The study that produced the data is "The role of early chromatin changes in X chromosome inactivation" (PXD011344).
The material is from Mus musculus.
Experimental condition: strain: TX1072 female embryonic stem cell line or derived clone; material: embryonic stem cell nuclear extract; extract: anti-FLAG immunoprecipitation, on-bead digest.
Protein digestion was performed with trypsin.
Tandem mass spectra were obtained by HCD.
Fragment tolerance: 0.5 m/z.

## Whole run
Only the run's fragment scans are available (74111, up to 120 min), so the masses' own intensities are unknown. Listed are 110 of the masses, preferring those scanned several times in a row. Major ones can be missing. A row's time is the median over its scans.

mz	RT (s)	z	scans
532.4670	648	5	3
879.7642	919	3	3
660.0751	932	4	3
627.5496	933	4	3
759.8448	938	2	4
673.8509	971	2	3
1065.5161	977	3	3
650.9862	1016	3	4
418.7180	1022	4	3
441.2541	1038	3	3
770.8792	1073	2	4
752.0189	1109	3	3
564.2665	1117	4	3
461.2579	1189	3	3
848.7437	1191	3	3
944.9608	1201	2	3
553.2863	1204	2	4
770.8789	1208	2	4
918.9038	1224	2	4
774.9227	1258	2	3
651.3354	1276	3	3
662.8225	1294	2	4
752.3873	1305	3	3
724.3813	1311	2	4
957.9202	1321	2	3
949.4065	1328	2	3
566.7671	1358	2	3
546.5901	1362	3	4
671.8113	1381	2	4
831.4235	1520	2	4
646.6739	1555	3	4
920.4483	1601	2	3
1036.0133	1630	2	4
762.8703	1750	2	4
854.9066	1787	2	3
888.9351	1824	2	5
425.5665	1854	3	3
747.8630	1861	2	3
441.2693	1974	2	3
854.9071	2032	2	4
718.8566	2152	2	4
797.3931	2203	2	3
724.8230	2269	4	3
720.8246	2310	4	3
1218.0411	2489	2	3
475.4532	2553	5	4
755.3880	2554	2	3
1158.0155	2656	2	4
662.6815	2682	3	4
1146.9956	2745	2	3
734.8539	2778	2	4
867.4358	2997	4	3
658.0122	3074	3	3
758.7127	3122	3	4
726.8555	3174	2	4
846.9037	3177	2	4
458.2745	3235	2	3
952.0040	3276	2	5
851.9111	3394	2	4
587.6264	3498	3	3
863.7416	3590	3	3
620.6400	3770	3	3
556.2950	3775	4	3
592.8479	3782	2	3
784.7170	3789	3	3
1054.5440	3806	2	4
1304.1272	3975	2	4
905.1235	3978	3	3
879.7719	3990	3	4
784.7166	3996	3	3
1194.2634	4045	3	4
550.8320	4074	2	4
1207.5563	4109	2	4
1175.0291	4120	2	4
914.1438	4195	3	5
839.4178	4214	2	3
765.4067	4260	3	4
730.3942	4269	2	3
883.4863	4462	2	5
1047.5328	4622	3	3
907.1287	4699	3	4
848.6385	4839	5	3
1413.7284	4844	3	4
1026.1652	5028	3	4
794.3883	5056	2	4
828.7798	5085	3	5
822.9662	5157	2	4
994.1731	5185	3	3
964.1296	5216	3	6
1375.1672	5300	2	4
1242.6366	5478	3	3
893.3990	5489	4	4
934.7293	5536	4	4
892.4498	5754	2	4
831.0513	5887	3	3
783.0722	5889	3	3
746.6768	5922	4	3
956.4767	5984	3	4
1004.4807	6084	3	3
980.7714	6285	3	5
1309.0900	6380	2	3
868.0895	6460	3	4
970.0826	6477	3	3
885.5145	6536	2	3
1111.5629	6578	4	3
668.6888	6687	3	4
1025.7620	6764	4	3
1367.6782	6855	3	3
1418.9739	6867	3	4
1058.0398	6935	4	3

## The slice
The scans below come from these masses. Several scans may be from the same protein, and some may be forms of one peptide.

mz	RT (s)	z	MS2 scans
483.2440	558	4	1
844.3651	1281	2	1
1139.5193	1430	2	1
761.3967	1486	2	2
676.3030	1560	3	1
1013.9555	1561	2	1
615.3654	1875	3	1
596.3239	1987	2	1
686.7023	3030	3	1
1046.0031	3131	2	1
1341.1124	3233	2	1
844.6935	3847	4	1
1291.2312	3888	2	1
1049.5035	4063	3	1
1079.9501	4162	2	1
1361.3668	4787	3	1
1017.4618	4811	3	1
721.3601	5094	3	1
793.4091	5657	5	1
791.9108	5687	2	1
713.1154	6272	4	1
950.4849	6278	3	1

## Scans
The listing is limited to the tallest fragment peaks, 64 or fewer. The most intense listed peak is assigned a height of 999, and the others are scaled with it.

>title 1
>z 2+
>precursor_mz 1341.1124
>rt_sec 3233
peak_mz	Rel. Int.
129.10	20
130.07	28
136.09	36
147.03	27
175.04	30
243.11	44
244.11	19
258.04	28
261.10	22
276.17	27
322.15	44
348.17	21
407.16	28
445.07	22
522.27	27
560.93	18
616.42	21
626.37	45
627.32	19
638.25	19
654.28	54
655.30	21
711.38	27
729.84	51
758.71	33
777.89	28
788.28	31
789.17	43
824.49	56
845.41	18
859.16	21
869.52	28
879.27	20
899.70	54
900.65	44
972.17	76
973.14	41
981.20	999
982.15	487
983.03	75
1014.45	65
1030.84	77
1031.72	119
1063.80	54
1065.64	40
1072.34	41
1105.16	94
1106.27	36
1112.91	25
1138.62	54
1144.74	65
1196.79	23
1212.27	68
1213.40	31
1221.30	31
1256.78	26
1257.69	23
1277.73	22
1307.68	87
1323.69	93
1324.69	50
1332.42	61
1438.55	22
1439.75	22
Shortlist:
1. QFEAEDFPSLNPEYEREPNQNK	fairly high, 90%
Assignments:
- 981.20: y16^2+
- 1014.45: y8
- 243.11: y2-18
- 136.09: Imm-Y
- 130.07: y1-17
- 258.04: b2-18
- 276.17: b2
- 147.03: y1
- 711.38: y6-18
- 261.10: y2
- 129.10: y1-18

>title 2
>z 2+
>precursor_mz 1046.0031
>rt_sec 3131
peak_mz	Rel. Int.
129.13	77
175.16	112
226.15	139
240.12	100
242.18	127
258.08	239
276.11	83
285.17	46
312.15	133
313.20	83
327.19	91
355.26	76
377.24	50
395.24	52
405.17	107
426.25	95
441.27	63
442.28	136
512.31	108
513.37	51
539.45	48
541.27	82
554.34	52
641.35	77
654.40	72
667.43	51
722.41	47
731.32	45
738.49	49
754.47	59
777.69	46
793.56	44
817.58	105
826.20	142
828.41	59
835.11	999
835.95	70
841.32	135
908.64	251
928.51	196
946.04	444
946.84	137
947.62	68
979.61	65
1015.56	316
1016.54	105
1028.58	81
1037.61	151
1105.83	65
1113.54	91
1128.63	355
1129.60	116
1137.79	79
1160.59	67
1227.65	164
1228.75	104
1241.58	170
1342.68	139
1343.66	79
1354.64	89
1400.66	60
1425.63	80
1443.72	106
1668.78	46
Shortlist:
1. SSTFPQTDVLSSSLEAEHR	high, 99%
Assignments:
- 835.11: y15^2+
- 1128.63: y10
- 1015.56: y9
- 908.64: y16^2+
- 258.08: b3-18
- 928.51: y8
- 1227.65: y11
- 826.20: y15-18^2+
- 1342.68: y12
- 841.32: y7
- 312.15: y2
- 1129.60: y10 isotope
- 175.16: y1 or b2
- 512.31: y4
- 405.17: b4-18
- 1443.72: y13
- 1016.54: y9 isotope
- 1228.75: y11 isotope
- 276.11: b3
- 1343.66: y12 isotope
- 641.35: y5
- 441.27: y3
- 754.47: y6
- 395.24: a4
- 722.41: y13^2+
- 1668.78: y15
- 731.32: b7-18

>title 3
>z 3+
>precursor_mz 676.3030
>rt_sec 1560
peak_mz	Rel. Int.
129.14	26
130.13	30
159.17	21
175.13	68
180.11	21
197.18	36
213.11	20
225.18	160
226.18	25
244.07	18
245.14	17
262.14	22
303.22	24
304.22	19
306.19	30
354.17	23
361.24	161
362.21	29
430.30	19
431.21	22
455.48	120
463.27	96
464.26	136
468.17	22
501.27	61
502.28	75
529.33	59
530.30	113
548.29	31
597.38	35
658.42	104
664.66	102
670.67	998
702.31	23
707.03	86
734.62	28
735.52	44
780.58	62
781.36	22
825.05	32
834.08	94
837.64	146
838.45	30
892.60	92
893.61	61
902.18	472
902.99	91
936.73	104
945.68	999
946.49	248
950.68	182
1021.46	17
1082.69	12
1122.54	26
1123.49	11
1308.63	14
Shortlist:
1. HSENFSWTENRYDVSR	high, 99%
Assignments:
- 945.68: y15^2+
- 670.67: p-18^3+
- 902.18: y14^2+
- 361.24: y3
- 225.18: b2
- 837.64: y13^2+
- 455.48: y7^2+
- 936.73: y15-18^2+
- 834.08: b13^2+
- 707.03: y11^2+
- 175.13: y1
- 780.58: y12^2+
- 197.18: a2
- 597.38: b5-18
- 825.05: b13-18^2+
- 362.21: y3 isotope
- 1122.54: y9-17
- 702.31: b6
- 354.17: b3
- 468.17: b4
- 262.14: y2
- 159.17: Imm-W
- 1123.49: y9-17 isotope

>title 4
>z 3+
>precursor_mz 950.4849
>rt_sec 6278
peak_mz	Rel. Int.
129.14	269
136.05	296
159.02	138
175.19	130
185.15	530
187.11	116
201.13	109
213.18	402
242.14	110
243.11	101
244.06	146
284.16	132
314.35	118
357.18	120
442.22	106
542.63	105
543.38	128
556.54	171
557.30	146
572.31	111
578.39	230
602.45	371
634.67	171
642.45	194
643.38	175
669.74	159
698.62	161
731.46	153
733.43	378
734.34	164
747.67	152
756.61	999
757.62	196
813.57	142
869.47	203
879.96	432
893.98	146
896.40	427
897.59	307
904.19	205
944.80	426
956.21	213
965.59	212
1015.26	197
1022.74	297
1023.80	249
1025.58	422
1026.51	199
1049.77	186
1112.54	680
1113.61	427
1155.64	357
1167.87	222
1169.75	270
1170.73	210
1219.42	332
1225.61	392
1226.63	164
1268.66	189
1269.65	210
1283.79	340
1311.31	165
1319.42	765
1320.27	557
Shortlist:
1. IVAECNAVRQALQDLLSEYMGNAGRK	high, 99%
Assignments:
- 756.61: b14^2+
- 1319.42: y24^2+
- 1112.54: y10
- 185.15: a2
- 879.96: y24^3+
- 896.40: y8
- 1113.61: y10 isotope
- 944.80: p-18^3+
- 1025.58: y9 or y18^2+
- 213.18: b2
- 1225.61: y11
- 733.43: y7
- 602.45: y6
- 1155.64: b11
- 1283.79: y23^2+
- 1219.42: y22^2+
- 897.59: y8 isotope
- 136.05: Imm-Y
- 129.14: y1-18
- 578.39: b11^2+
- 1167.87: y21^2+
- 904.19: b17-18^2+
- 869.47: b16^2+
- 1268.66: b12
- 1226.63: y11 isotope
- 734.34: y7 isotope
- 284.16: b3

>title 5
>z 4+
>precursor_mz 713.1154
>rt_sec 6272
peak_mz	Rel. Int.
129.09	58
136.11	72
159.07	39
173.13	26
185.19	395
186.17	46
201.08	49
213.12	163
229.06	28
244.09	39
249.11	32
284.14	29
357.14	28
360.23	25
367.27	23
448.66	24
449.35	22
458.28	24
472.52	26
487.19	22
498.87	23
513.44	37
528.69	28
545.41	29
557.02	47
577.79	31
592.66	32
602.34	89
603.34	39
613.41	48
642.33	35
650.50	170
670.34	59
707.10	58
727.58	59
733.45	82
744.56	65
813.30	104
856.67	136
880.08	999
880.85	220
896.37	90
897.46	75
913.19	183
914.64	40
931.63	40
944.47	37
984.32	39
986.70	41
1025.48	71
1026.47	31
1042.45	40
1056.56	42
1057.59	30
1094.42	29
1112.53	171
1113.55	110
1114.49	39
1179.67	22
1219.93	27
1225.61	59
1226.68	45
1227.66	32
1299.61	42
The same neutral mass as scan 4, at another charge and at about the same time. Shared peaks include that scan's b2, b3, y6, y7, y8, y10, y11 and y24^3+.
Shortlist:
1. IVAECNAVRQALQDLLSEYMGNAGRK	fairly high, 90%
Assignments:
- 880.08: y24^3+
- 185.19: a2
- 913.19: b17^2+
- 1112.53: y10
- 213.12: b2
- 1113.55: y10 isotope
- 813.30: y22^3+ or b15^2+
- 896.37: y8
- 602.34: y6
- 733.45: y7
- 136.11: Imm-Y
- 1025.48: y9
- 727.58: y13^2+
- 1225.61: y11
- 129.09: y1-18
- 1226.68: y11 isotope
- 1056.56: a10
- 603.34: y6 isotope
- 1026.47: y9 isotope
- 284.14: b3
- 545.41: y5
- 360.23: y3
- 367.27: y7^2+

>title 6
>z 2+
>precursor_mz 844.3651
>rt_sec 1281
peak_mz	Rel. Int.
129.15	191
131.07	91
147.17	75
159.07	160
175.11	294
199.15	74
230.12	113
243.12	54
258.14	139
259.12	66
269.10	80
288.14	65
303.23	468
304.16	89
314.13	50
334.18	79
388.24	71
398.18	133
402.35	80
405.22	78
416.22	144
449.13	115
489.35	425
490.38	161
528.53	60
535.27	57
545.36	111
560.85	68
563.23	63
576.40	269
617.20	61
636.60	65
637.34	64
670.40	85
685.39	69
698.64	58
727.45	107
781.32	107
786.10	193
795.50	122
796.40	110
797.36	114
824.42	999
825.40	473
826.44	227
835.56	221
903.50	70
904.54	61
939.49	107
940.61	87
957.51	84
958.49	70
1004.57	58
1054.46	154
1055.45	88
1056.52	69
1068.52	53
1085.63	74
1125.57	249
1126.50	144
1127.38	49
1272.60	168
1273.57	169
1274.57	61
Shortlist:
1. SAAGEFADDPC[Trioxidation]SSVKR	fairly high, 90%
Assignments:
- 824.42: y7
- 825.40: y7 isotope
- 303.23: y2
- 489.35: y4
- 175.11: y1
- 576.40: y5
- 1125.57: y10
- 835.56: p-18^2+
- 1273.57: y11 isotope
- 1272.60: y11
- 490.38: y4 isotope
- 159.07: b2
- 1054.46: y9
- 416.22: b5
- 1126.50: y10 isotope
- 398.18: b5-18
- 230.12: b3
- 545.36: b6-18
- 939.49: y8
- 727.45: y6
- 131.07: a2
- 1055.45: y9 isotope
- 402.35: y3
- 269.10: b4-18
- 388.24: a5
- 563.23: b6
- 535.27: a6

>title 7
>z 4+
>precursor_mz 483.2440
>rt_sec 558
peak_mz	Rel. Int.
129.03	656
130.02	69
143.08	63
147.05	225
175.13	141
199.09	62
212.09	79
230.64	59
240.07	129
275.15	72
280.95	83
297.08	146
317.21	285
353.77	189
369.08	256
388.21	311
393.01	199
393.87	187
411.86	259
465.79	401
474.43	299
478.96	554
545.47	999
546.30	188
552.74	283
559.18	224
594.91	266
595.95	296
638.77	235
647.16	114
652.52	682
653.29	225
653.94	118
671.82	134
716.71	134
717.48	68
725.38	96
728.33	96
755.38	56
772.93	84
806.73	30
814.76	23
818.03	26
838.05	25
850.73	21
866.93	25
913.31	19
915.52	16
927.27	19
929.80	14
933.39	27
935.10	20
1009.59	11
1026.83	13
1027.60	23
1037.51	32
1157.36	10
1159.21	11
Shortlist:
1. QQELKDVGNRDQMAAAR	high, 99%
Assignments:
- 545.47: y10^2+
- 652.52: y12^2+
- 129.03: b2^2+
- 478.96: p-18^4+
- 388.21: y4
- 317.21: y3
- 594.91: y11^2+
- 369.08: b3-17
- 175.13: y1
- 716.71: y13^2+
- 240.07: b2-17
- 647.16: y6
- 725.38: b6-17
- 772.93: y14^2+

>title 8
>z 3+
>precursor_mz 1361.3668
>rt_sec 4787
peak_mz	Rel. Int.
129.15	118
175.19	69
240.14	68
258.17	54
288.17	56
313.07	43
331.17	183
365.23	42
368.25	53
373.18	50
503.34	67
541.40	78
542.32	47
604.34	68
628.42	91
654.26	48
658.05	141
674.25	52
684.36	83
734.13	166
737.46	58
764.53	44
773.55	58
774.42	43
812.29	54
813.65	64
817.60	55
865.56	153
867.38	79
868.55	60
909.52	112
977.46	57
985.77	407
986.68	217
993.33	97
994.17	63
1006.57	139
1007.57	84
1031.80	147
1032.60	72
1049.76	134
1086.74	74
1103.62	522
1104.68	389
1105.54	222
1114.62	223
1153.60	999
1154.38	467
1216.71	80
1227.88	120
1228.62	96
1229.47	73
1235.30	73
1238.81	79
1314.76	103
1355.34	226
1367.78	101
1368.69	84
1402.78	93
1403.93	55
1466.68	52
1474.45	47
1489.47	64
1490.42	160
Shortlist:
1. RQAFTPSSTMMEVFLQEKPPAVATSTAAPPPPSSPLPSK as its M+1 isotope	fairly high, 85%
2. RQAFTPSSTMMEVFLQ[Deamidated]EKPPAVATSTAAPPPPSSPLPSK	very low, 5%
Assignments, assuming the first:
- 1153.60: b20^2+
- 1103.62: y11
- 985.77: y21^2+
- 1104.68: y11 isotope
- 1355.34: p-18^3+
- 331.17: y3
- 734.13: b13^2+
- 1006.57: y10
- 1049.76: y22^2+
- 129.15: a1 or y1-18
- 909.52: y9
- 1228.62: y13-17
- 628.42: y6
- 1007.57: y10 isotope
- 684.36: b6-17 or b12^2+
- 1238.81: b22^2+
- 541.40: y5
- 1229.47: y13-17 isotope
- 604.34: b5
- 503.34: b4
- 1466.68: b13

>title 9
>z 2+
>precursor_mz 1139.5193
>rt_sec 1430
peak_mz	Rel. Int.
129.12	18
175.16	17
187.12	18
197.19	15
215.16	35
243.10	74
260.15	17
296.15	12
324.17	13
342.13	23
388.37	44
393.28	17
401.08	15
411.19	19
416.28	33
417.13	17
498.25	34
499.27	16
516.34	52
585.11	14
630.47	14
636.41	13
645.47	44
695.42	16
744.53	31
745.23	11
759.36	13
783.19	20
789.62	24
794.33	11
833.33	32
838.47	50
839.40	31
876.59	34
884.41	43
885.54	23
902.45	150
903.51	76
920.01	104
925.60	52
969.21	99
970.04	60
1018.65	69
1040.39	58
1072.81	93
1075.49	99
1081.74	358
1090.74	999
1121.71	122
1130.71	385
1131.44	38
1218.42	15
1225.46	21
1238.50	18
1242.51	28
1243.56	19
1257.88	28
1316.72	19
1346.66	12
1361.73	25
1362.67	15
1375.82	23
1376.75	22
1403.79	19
Shortlist:
1. ELVSSSSSGSDSDS[Phospho]EVEKKLK	medium, 65%
2. ELVSSSSSGSDS[Phospho]DSEVEKKLK	very low, 25%
Assignments, assuming the first:
- 1090.74: p-98^2+
- 1130.71: p-18^2+
- 920.01: y18-98^2+
- 969.21: y18^2+
- 1075.49: y20^2+
- 1040.39: y8
- 925.60: y17^2+
- 838.47: y15^2+
- 388.37: y3
- 645.47: y5
- 215.16: a2
- 498.25: b5-18
- 876.59: y17-98^2+
- 744.53: y6
- 1242.51: y10
- 789.62: y15-98^2+
- 342.13: b3
- 1225.46: y10-17
- 1243.56: y10 isotope
- 1403.79: y13-98
- 1346.66: y12-98

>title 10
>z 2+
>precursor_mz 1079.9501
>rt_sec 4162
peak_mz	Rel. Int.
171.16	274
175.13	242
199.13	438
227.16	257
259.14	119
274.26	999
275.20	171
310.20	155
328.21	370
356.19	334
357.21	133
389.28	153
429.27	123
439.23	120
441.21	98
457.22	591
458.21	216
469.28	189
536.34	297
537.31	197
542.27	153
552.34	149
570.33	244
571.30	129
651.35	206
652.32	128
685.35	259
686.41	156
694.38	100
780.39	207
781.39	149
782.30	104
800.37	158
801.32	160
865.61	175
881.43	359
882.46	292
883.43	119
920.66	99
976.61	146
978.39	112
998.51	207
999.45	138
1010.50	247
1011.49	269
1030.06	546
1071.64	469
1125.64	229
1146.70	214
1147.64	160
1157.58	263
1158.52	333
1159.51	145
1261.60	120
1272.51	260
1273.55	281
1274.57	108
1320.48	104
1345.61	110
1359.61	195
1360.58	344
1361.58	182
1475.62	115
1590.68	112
Shortlist:
1. TPEELDDSDFETEDFDVR	high, 99%
Assignments:
- 274.26: y2
- 457.22: b4
- 199.13: b2
- 328.21: b3
- 881.43: y7
- 536.34: y4
- 171.16: a2
- 1157.58: y9
- 1272.51: y10
- 685.35: b6
- 1010.50: y8
- 570.33: b5
- 175.13: y1
- 458.21: b4 isotope
- 780.39: y6
- 651.35: y5
- 1359.61: y11
- 800.37: b7
- 310.20: b3-18
- 542.27: a5
- 389.28: y3
- 552.34: b5-18
- 429.27: a4
- 439.23: b4-18

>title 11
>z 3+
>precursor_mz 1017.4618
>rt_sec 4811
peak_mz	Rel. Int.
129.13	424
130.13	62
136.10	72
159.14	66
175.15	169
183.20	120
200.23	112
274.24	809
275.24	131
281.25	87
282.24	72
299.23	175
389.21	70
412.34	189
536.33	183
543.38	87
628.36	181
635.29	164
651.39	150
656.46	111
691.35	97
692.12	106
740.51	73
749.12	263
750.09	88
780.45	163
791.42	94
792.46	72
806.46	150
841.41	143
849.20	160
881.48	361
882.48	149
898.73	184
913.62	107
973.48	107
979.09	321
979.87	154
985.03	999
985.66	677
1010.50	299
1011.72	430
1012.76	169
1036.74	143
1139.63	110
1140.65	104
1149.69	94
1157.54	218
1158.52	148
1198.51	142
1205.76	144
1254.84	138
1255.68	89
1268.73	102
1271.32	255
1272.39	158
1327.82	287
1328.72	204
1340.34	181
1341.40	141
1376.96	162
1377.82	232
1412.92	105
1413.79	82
Against scan 10, this peptide measures about 891.48 Da heavier. The peaks in common include that scan's y2, y3, y4, y5, y6, y7, y8 and y9.
Shortlist:
1. KAVLMIRTPEELDDS[Phospho]DFETEDFDVR	high, 98%
Assignments:
- 985.03: p-98^3+
- 274.24: y2
- 1011.72: p-18^3+
- 881.48: y7
- 1010.50: y8
- 1327.82: y22-98^2+
- 749.12: b13^2+
- 1271.32: y21-98^2+
- 1157.54: y9
- 412.34: b4
- 898.73: b16-98^2+
- 536.33: y4
- 1340.34: b23-98^2+
- 299.23: b3
- 175.15: y1
- 780.45: y6
- 806.46: b14^2+
- 651.39: y5
- 882.48: y7 isotope
- 1158.52: y9 isotope
- 1205.76: y20-98^2+
- 1036.74: b18-98^2+
- 1254.84: y20^2+
- 183.20: b2-17
- 200.23: b2
- 656.46: b6
- 1139.63: b10 or y9-18
- 913.62: b8
- 1412.92: y24-98^2+
- 1268.73: b11
- 281.25: b3-18
- 543.38: b5
- 389.21: y3

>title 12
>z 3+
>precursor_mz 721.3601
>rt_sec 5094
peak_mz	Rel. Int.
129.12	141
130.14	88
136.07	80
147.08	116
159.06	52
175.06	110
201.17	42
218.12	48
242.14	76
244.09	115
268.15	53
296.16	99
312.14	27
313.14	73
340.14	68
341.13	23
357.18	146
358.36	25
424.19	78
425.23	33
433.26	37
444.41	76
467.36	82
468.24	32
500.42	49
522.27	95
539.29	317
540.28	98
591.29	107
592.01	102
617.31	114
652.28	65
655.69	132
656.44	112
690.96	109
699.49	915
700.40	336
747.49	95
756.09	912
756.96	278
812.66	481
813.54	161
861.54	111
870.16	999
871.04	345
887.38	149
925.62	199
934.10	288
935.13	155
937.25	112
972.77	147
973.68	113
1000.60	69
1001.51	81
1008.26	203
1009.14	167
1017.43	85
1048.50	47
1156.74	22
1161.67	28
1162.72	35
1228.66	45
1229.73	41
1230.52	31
Shortlist:
1. [Gln->pyro-Glu]-QALQDLLSEYMGNAGRKER	high, 99%
Assignments:
- 870.16: y15^2+
- 699.49: y12^2+
- 756.09: y13^2+
- 812.66: y14^2+
- 539.29: b5
- 934.10: y16^2+
- 887.38: y8
- 655.69: y11^2+
- 175.06: y1
- 591.29: y10^2+
- 296.16: b3
- 540.28: b5 isotope
- 747.49: b7-18 or y13-17^2+
- 522.27: b5-17
- 1001.51: y9-17
- 136.07: Imm-Y
- 424.19: b4
- 444.41: y8^2+
- 1000.60: y9-18
- 652.28: b6
- 268.15: a3

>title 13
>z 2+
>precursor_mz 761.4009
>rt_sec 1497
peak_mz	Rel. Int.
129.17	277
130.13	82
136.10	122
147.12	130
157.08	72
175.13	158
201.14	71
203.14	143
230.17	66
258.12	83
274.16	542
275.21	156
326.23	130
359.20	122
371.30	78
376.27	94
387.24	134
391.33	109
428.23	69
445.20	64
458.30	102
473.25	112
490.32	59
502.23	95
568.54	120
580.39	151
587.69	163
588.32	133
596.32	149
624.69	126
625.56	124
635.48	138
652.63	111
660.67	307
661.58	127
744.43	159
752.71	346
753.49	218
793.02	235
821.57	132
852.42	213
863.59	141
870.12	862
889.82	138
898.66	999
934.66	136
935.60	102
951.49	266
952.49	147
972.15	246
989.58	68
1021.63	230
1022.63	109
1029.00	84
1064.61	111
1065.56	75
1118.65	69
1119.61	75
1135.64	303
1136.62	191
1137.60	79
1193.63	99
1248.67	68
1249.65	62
Shortlist:
1. SDALNSAIDKMTKK	high, 99%
Assignments:
- 274.16: b3
- 752.71: p-18^2+
- 660.67: y12^2+
- 1135.64: y10
- 129.17: y1-18
- 1021.63: y9
- 1136.62: y10 isotope
- 744.43: a8
- 175.13: a2
- 275.21: y2
- 203.14: b2
- 863.59: y7
- 635.48: y5
- 934.66: y8
- 387.24: b4
- 588.32: b6
- 147.12: y1
- 359.20: a4
- 568.54: y10^2+
- 473.25: a5
- 1022.63: y9 isotope
- 935.60: y8 isotope
- 376.27: y3
- 1248.67: y11
- 1249.65: y11 isotope
- 490.32: y4-17

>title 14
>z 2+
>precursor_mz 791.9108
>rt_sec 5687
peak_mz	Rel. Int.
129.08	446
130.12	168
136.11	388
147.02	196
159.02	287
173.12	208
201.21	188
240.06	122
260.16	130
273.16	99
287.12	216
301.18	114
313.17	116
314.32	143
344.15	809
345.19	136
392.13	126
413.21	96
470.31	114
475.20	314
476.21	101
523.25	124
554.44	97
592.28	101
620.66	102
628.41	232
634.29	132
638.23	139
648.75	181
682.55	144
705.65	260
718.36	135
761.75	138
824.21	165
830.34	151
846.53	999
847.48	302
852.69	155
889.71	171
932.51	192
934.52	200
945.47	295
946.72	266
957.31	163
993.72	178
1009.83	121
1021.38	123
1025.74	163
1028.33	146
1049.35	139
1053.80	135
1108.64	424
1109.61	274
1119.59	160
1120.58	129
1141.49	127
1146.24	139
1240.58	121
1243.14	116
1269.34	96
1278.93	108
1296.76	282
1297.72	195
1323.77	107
Shortlist:
1. [Acetyl]-MLGMYVPDRFALK	high, 99%
Assignments:
- 846.53: y7
- 344.15: b3
- 129.08: y1-18
- 1108.64: y9
- 136.11: Imm-Y
- 475.20: b4
- 847.48: y7 isotope
- 945.47: y8
- 1296.76: y11
- 1109.61: y9 isotope
- 705.65: y12^2+
- 287.12: b2
- 147.02: y1
- 1297.72: y11 isotope
- 638.23: b5
- 634.29: y5
- 260.16: y2
- 313.17: y3-18
- 476.21: b4 isotope

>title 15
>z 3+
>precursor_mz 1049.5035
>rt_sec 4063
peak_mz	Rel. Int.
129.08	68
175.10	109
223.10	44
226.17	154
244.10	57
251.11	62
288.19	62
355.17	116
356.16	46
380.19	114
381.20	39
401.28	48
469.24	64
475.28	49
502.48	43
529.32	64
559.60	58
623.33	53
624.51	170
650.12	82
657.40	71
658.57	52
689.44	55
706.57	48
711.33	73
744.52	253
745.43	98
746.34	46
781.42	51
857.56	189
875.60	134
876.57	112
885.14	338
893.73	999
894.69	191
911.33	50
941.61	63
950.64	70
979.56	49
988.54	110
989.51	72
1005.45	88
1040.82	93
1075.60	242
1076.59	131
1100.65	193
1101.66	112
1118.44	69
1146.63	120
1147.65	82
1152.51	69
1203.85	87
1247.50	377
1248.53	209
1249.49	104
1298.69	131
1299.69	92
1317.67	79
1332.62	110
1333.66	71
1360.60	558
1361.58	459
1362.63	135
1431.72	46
Shortlist:
1. DINRNFDENEIPQENGNASMISQQIIR as its M+1 isotope	medium, 65%
2. DINRNFDENEIPQEN[Deamidated]GNASMISQQIIR	very low, 15%
3. DINRNFDENEIPQ[Deamidated]ENGNASMISQQIIR	very low, 5%
Assignments, assuming the first:
- 893.73: y16^2+
- 1360.60: b11
- 1361.58: b11 isotope
- 1247.50: b10
- 744.52: y6
- 1075.60: y9
- 1248.53: b10 isotope
- 857.56: y7
- 624.51: b10^2+
- 1076.59: y9 isotope
- 1146.63: y10
- 1332.62: a11
- 988.54: y8
- 175.10: y1
- 745.43: y6 isotope
- 1147.65: y10 isotope
- 1317.67: y12
- 989.51: y8 isotope
- 657.40: y5
- 1118.44: b9
- 529.32: y4
- 288.19: y2
- 401.28: y3
- 1431.72: y13

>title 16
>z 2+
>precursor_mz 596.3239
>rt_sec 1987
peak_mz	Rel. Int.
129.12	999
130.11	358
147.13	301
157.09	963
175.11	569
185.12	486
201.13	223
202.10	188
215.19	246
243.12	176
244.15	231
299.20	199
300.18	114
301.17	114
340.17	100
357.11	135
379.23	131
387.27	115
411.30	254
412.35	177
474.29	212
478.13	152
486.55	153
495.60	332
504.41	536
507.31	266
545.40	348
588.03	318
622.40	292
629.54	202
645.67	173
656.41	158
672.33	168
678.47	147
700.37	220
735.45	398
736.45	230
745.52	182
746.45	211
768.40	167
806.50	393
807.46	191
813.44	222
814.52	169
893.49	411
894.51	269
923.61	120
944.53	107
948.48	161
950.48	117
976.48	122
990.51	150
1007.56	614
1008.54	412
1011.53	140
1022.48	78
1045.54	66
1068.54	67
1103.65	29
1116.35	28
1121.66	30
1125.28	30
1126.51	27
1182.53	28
Shortlist:
1. ALNSAIDKMTK	high, 99%
Assignments:
- 129.12: y1-18
- 157.09: a2
- 1007.56: y9
- 504.41: y9^2+
- 185.12: b2
- 1008.54: y9 isotope
- 893.49: y8
- 735.45: y6
- 806.50: y7
- 147.13: y1
- 622.40: y5
- 894.51: y8 isotope
- 507.31: y4
- 736.45: y6 isotope
- 813.44: b8
- 299.20: b3
- 807.46: y7 isotope
- 990.51: y9-17
- 379.23: y3
- 944.53: b9
- 1045.54: b10
- 1103.65: y10-17

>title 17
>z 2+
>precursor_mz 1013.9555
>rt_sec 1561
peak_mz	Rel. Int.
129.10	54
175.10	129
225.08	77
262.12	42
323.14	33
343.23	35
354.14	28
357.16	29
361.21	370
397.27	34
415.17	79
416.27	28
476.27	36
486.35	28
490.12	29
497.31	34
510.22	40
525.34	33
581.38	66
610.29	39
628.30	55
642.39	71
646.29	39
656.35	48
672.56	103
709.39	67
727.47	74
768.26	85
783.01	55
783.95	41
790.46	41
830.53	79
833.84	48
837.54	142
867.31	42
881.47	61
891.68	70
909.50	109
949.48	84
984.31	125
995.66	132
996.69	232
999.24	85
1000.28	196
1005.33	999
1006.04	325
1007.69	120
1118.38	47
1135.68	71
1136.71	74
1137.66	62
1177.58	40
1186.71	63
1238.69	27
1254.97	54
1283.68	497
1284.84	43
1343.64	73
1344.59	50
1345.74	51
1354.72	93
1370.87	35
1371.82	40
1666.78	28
Same neutral mass as scan 3, at another charge and at about the same time. Recurring here: scan 3's b2, b3, y1, y2, y3 and y13^2+.
Shortlist:
1. HSENFSWTENRYDVSR	fairly high, 90%
Assignments:
- 1005.33: p-18^2+
- 361.21: y3
- 837.54: y13^2+
- 175.10: y1
- 909.50: y7
- 225.08: b2
- 1118.38: b9
- 262.12: y2
- 476.27: y4
- 343.23: y3-18
- 354.14: b3
- 1666.78: b13

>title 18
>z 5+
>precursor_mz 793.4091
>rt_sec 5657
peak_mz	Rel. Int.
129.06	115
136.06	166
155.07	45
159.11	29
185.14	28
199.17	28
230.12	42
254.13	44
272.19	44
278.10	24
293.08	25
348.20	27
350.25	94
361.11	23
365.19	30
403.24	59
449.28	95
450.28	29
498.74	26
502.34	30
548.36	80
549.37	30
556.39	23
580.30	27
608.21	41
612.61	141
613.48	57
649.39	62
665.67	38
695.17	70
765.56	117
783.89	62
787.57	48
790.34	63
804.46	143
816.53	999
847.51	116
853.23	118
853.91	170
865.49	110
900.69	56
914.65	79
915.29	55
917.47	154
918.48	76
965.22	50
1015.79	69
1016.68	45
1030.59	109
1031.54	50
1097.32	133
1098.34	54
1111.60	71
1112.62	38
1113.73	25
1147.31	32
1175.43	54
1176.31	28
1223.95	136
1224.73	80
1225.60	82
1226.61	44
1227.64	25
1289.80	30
Shortlist:
1. VIHVVTSEMDNYEPGVYTEKVLEATKLLSNTVMPR	high, 99%
Assignments:
- 816.53: y22^3+
- 136.06: Imm-Y
- 917.47: y8
- 804.46: y7
- 1223.95: y22^2+
- 1097.32: y19^2+
- 853.23: y23-18^3+
- 847.51: b8-18
- 865.49: b8
- 1030.59: y9
- 449.28: b4
- 350.25: b3
- 1225.60: b11
- 548.36: b5
- 918.48: y8 isotope
- 1111.60: b10
- 1015.79: y18^2+
- 649.39: b6
- 403.24: y3
- 900.69: y16^2+
- 965.22: y17^2+
- 1031.54: y9 isotope
- 1226.61: b11 isotope
- 254.13: y2-18
- 272.19: y2
- 1112.62: b10 isotope
- 549.37: b5 isotope
- 502.34: y4
- 450.28: b4 isotope
- 185.14: a2
- 498.74: b9^2+
- 556.39: b10^2+

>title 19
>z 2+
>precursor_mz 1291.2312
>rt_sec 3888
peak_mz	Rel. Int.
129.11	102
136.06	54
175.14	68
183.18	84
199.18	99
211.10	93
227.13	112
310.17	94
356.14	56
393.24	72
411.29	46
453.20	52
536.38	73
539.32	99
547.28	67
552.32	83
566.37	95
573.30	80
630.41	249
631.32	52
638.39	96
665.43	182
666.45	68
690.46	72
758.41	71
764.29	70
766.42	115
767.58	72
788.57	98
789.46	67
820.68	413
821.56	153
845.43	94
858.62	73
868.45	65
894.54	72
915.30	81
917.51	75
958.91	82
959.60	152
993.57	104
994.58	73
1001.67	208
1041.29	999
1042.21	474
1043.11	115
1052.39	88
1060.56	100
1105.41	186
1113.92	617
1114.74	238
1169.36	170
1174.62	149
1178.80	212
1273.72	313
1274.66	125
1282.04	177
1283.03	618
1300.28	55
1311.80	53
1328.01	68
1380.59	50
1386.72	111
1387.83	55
Shortlist:
1. LLEPLVTQVTTLVNTNSKGPSNKK	high, 99%
Assignments:
- 1283.03: p-17^2+
- 1113.92: y21^2+
- 1273.72: y12
- 630.41: y6
- 665.43: b6
- 1282.04: p-18^2+
- 1169.36: y22-18^2+
- 959.60: y9
- 1174.62: y11
- 1274.66: y12 isotope
- 766.42: b7
- 227.13: b2
- 1386.72: y13
- 993.57: b9
- 129.11: y1-18
- 1060.56: y10
- 199.18: a2
- 566.37: b5
- 845.43: y8
- 573.30: y5
- 994.58: b9 isotope
- 767.58: b7 isotope
- 894.54: b8
- 758.41: y7
- 666.45: b6 isotope
- 356.14: b3
- 1387.83: y13 isotope
- 631.32: y6 isotope
- 453.20: b4

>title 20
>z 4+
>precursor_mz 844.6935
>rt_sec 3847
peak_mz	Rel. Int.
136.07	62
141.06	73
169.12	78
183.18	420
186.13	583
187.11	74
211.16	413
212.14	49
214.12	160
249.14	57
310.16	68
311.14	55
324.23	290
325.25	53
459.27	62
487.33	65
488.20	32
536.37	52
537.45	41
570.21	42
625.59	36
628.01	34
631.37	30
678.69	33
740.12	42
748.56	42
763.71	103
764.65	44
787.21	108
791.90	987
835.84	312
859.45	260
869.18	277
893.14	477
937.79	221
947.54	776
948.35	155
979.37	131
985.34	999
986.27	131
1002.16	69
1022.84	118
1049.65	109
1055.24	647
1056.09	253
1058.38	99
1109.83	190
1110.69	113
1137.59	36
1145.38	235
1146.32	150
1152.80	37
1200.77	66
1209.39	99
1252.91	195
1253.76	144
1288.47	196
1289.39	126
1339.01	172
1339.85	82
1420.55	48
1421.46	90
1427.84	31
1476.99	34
Shortlist:
1. NVPILYTASQACLQHPDVAAYKANRDLIYK	high, 99%
Assignments:
- 985.34: b27^3+
- 947.54: y25^3+ or b26^3+
- 1055.24: y28^3+
- 186.13: a2
- 893.14: y24^3+
- 835.84: y22^3+
- 869.18: y15^2+ or b16^2+
- 859.45: y23^3+
- 1145.38: y20^2+
- 937.79: y16^2+
- 1288.47: y23^2+
- 1252.91: y22^2+
- 1109.83: y19^2+
- 1339.01: y24^2+
- 214.12: b2
- 1022.84: y27^3+ or b28^3+
- 1209.39: y21^2+
- 1058.38: y18^2+
- 310.16: y2
- 136.07: Imm-Y
- 536.37: y4
- 740.12: y19^3+
- 625.59: y16^3+
- 1476.99: y26^2+

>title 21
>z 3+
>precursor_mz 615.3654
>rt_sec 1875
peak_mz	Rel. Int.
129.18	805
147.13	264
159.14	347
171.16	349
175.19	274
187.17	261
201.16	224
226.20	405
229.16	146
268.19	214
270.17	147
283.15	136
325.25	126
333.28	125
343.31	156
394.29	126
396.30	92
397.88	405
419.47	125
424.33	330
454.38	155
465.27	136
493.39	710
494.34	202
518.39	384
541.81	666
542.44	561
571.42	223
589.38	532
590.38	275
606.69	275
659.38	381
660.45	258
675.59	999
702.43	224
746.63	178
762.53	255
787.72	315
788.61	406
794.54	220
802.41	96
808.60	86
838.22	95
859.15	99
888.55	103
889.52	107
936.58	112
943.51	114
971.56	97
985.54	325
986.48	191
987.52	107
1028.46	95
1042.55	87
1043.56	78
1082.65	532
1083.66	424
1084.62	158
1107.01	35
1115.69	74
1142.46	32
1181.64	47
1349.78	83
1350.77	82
Shortlist:
1. GLVPKPAVPPTKPTQWK	high, 99%
Assignments:
- 675.59: y12^2+
- 129.18: y1-18
- 493.39: y8^2+
- 541.81: y9^2+
- 1082.65: y9
- 1083.66: y9 isotope
- 659.38: y5
- 171.16: b2
- 159.14: Imm-W
- 985.54: y8
- 787.72: y14^2+ or y6
- 147.13: y1
- 762.53: b8
- 986.48: y8 isotope
- 270.17: b3
- 394.29: y6^2+
- 333.28: y2
- 888.55: y7
- 396.30: b12^3+
- 1349.78: y12
- 1350.77: y12 isotope
- 1181.64: y10

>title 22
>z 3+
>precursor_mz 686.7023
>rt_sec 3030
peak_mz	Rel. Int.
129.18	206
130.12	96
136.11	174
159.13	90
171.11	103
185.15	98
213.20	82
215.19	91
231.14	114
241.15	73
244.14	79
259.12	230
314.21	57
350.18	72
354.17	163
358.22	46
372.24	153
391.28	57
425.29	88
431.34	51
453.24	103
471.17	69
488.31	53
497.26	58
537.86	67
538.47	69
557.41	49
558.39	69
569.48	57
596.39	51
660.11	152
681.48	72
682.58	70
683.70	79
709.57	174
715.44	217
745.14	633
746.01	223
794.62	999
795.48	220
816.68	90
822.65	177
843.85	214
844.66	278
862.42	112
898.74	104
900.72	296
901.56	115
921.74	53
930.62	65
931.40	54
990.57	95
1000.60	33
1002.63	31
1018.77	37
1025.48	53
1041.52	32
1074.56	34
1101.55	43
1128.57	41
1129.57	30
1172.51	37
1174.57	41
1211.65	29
Shortlist:
1. EELVVAVEDVRKQGDLMK	high, 99%
Assignments:
- 794.62: y14^2+
- 745.14: y13^2+
- 900.72: y16^2+
- 259.12: b2
- 843.85: y15^2+
- 129.18: y1-18
- 709.57: y12^2+
- 354.17: b3-18
- 372.24: b3
- 660.11: y11^2+
- 231.14: a2
- 453.24: b4-18
- 241.15: b2-18
- 471.17: b4
- 537.86: y9^2+
- 391.28: y3
- 1074.56: y9

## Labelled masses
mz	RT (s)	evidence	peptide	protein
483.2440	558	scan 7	QQELKDVGNRDQMAAAR	Ctnna1
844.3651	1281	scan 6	SAAGEFADDPC[Trioxidation]SSVKR	Ctnna1
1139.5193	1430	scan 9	ELVSSSSSGSDSDS[Phospho]EVEKKLK (site uncertain)	Sub1
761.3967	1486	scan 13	SDALNSAIDKMTKK	Ctnna1
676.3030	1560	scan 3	HSENFSWTENRYDVSR	Gpbp1
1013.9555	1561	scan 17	HSENFSWTENRYDVSR	Gpbp1
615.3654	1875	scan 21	GLVPKPAVPPTKPTQWK	Gpbp1
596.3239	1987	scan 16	ALNSAIDKMTK	Ctnna1
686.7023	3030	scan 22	EELVVAVEDVRKQGDLMK	Ctnna1
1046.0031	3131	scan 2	SSTFPQTDVLSSSLEAEHR	Gpbp1
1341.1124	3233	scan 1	QFEAEDFPSLNPEYEREPNQNK	Gpbp1
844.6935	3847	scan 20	NVPILYTASQACLQHPDVAAYKANRDLIYK	Ctnna1
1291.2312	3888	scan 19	LLEPLVTQVTTLVNTNSKGPSNKK	Ctnna1
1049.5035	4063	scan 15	DINRNFDENEIPQENGNASMISQQIIR as its M+1 isotope (modification uncertain)	Gpbp1
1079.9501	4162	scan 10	TPEELDDSDFETEDFDVR	Ctnna1
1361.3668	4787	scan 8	RQAFTPSSTMMEVFLQEKPPAVATSTAAPPPPSSPLPSK as its M+1 isotope	Ubap2l
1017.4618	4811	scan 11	KAVLMIRTPEELDDS[Phospho]DFETEDFDVR	Ctnna1
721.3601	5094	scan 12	[Gln->pyro-Glu]-QALQDLLSEYMGNAGRKER	Ctnna1
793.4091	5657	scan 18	VIHVVTSEMDNYEPGVYTEKVLEATKLLSNTVMPR	Ctnna1
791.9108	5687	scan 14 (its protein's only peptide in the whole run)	[Acetyl]-MLGMYVPDRFALK	Prdm5 (rests on one peptide)
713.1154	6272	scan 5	IVAECNAVRQALQDLLSEYMGNAGRK	Ctnna1
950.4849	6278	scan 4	IVAECNAVRQALQDLLSEYMGNAGRK	Ctnna1

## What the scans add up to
- Scans 1, 2, 3, 15, 17 and 21: 5 peptides of Vasculin (Gpbp1, Q6NXH3). These scans cover residues 29-44, 131-152, 210-226 and 342-387 of its 473 residues.
- Scans 4, 5, 6, 7, 10, 11, 12, 13, 16, 18, 19, 20 and 22: 12 peptides of Catenin alpha-1 (Ctnna1, P26231). These scans cover residues 28-51, 88-121, 195-211, 217-246, 333-374, 552-586 and 627-651 of its 906 residues.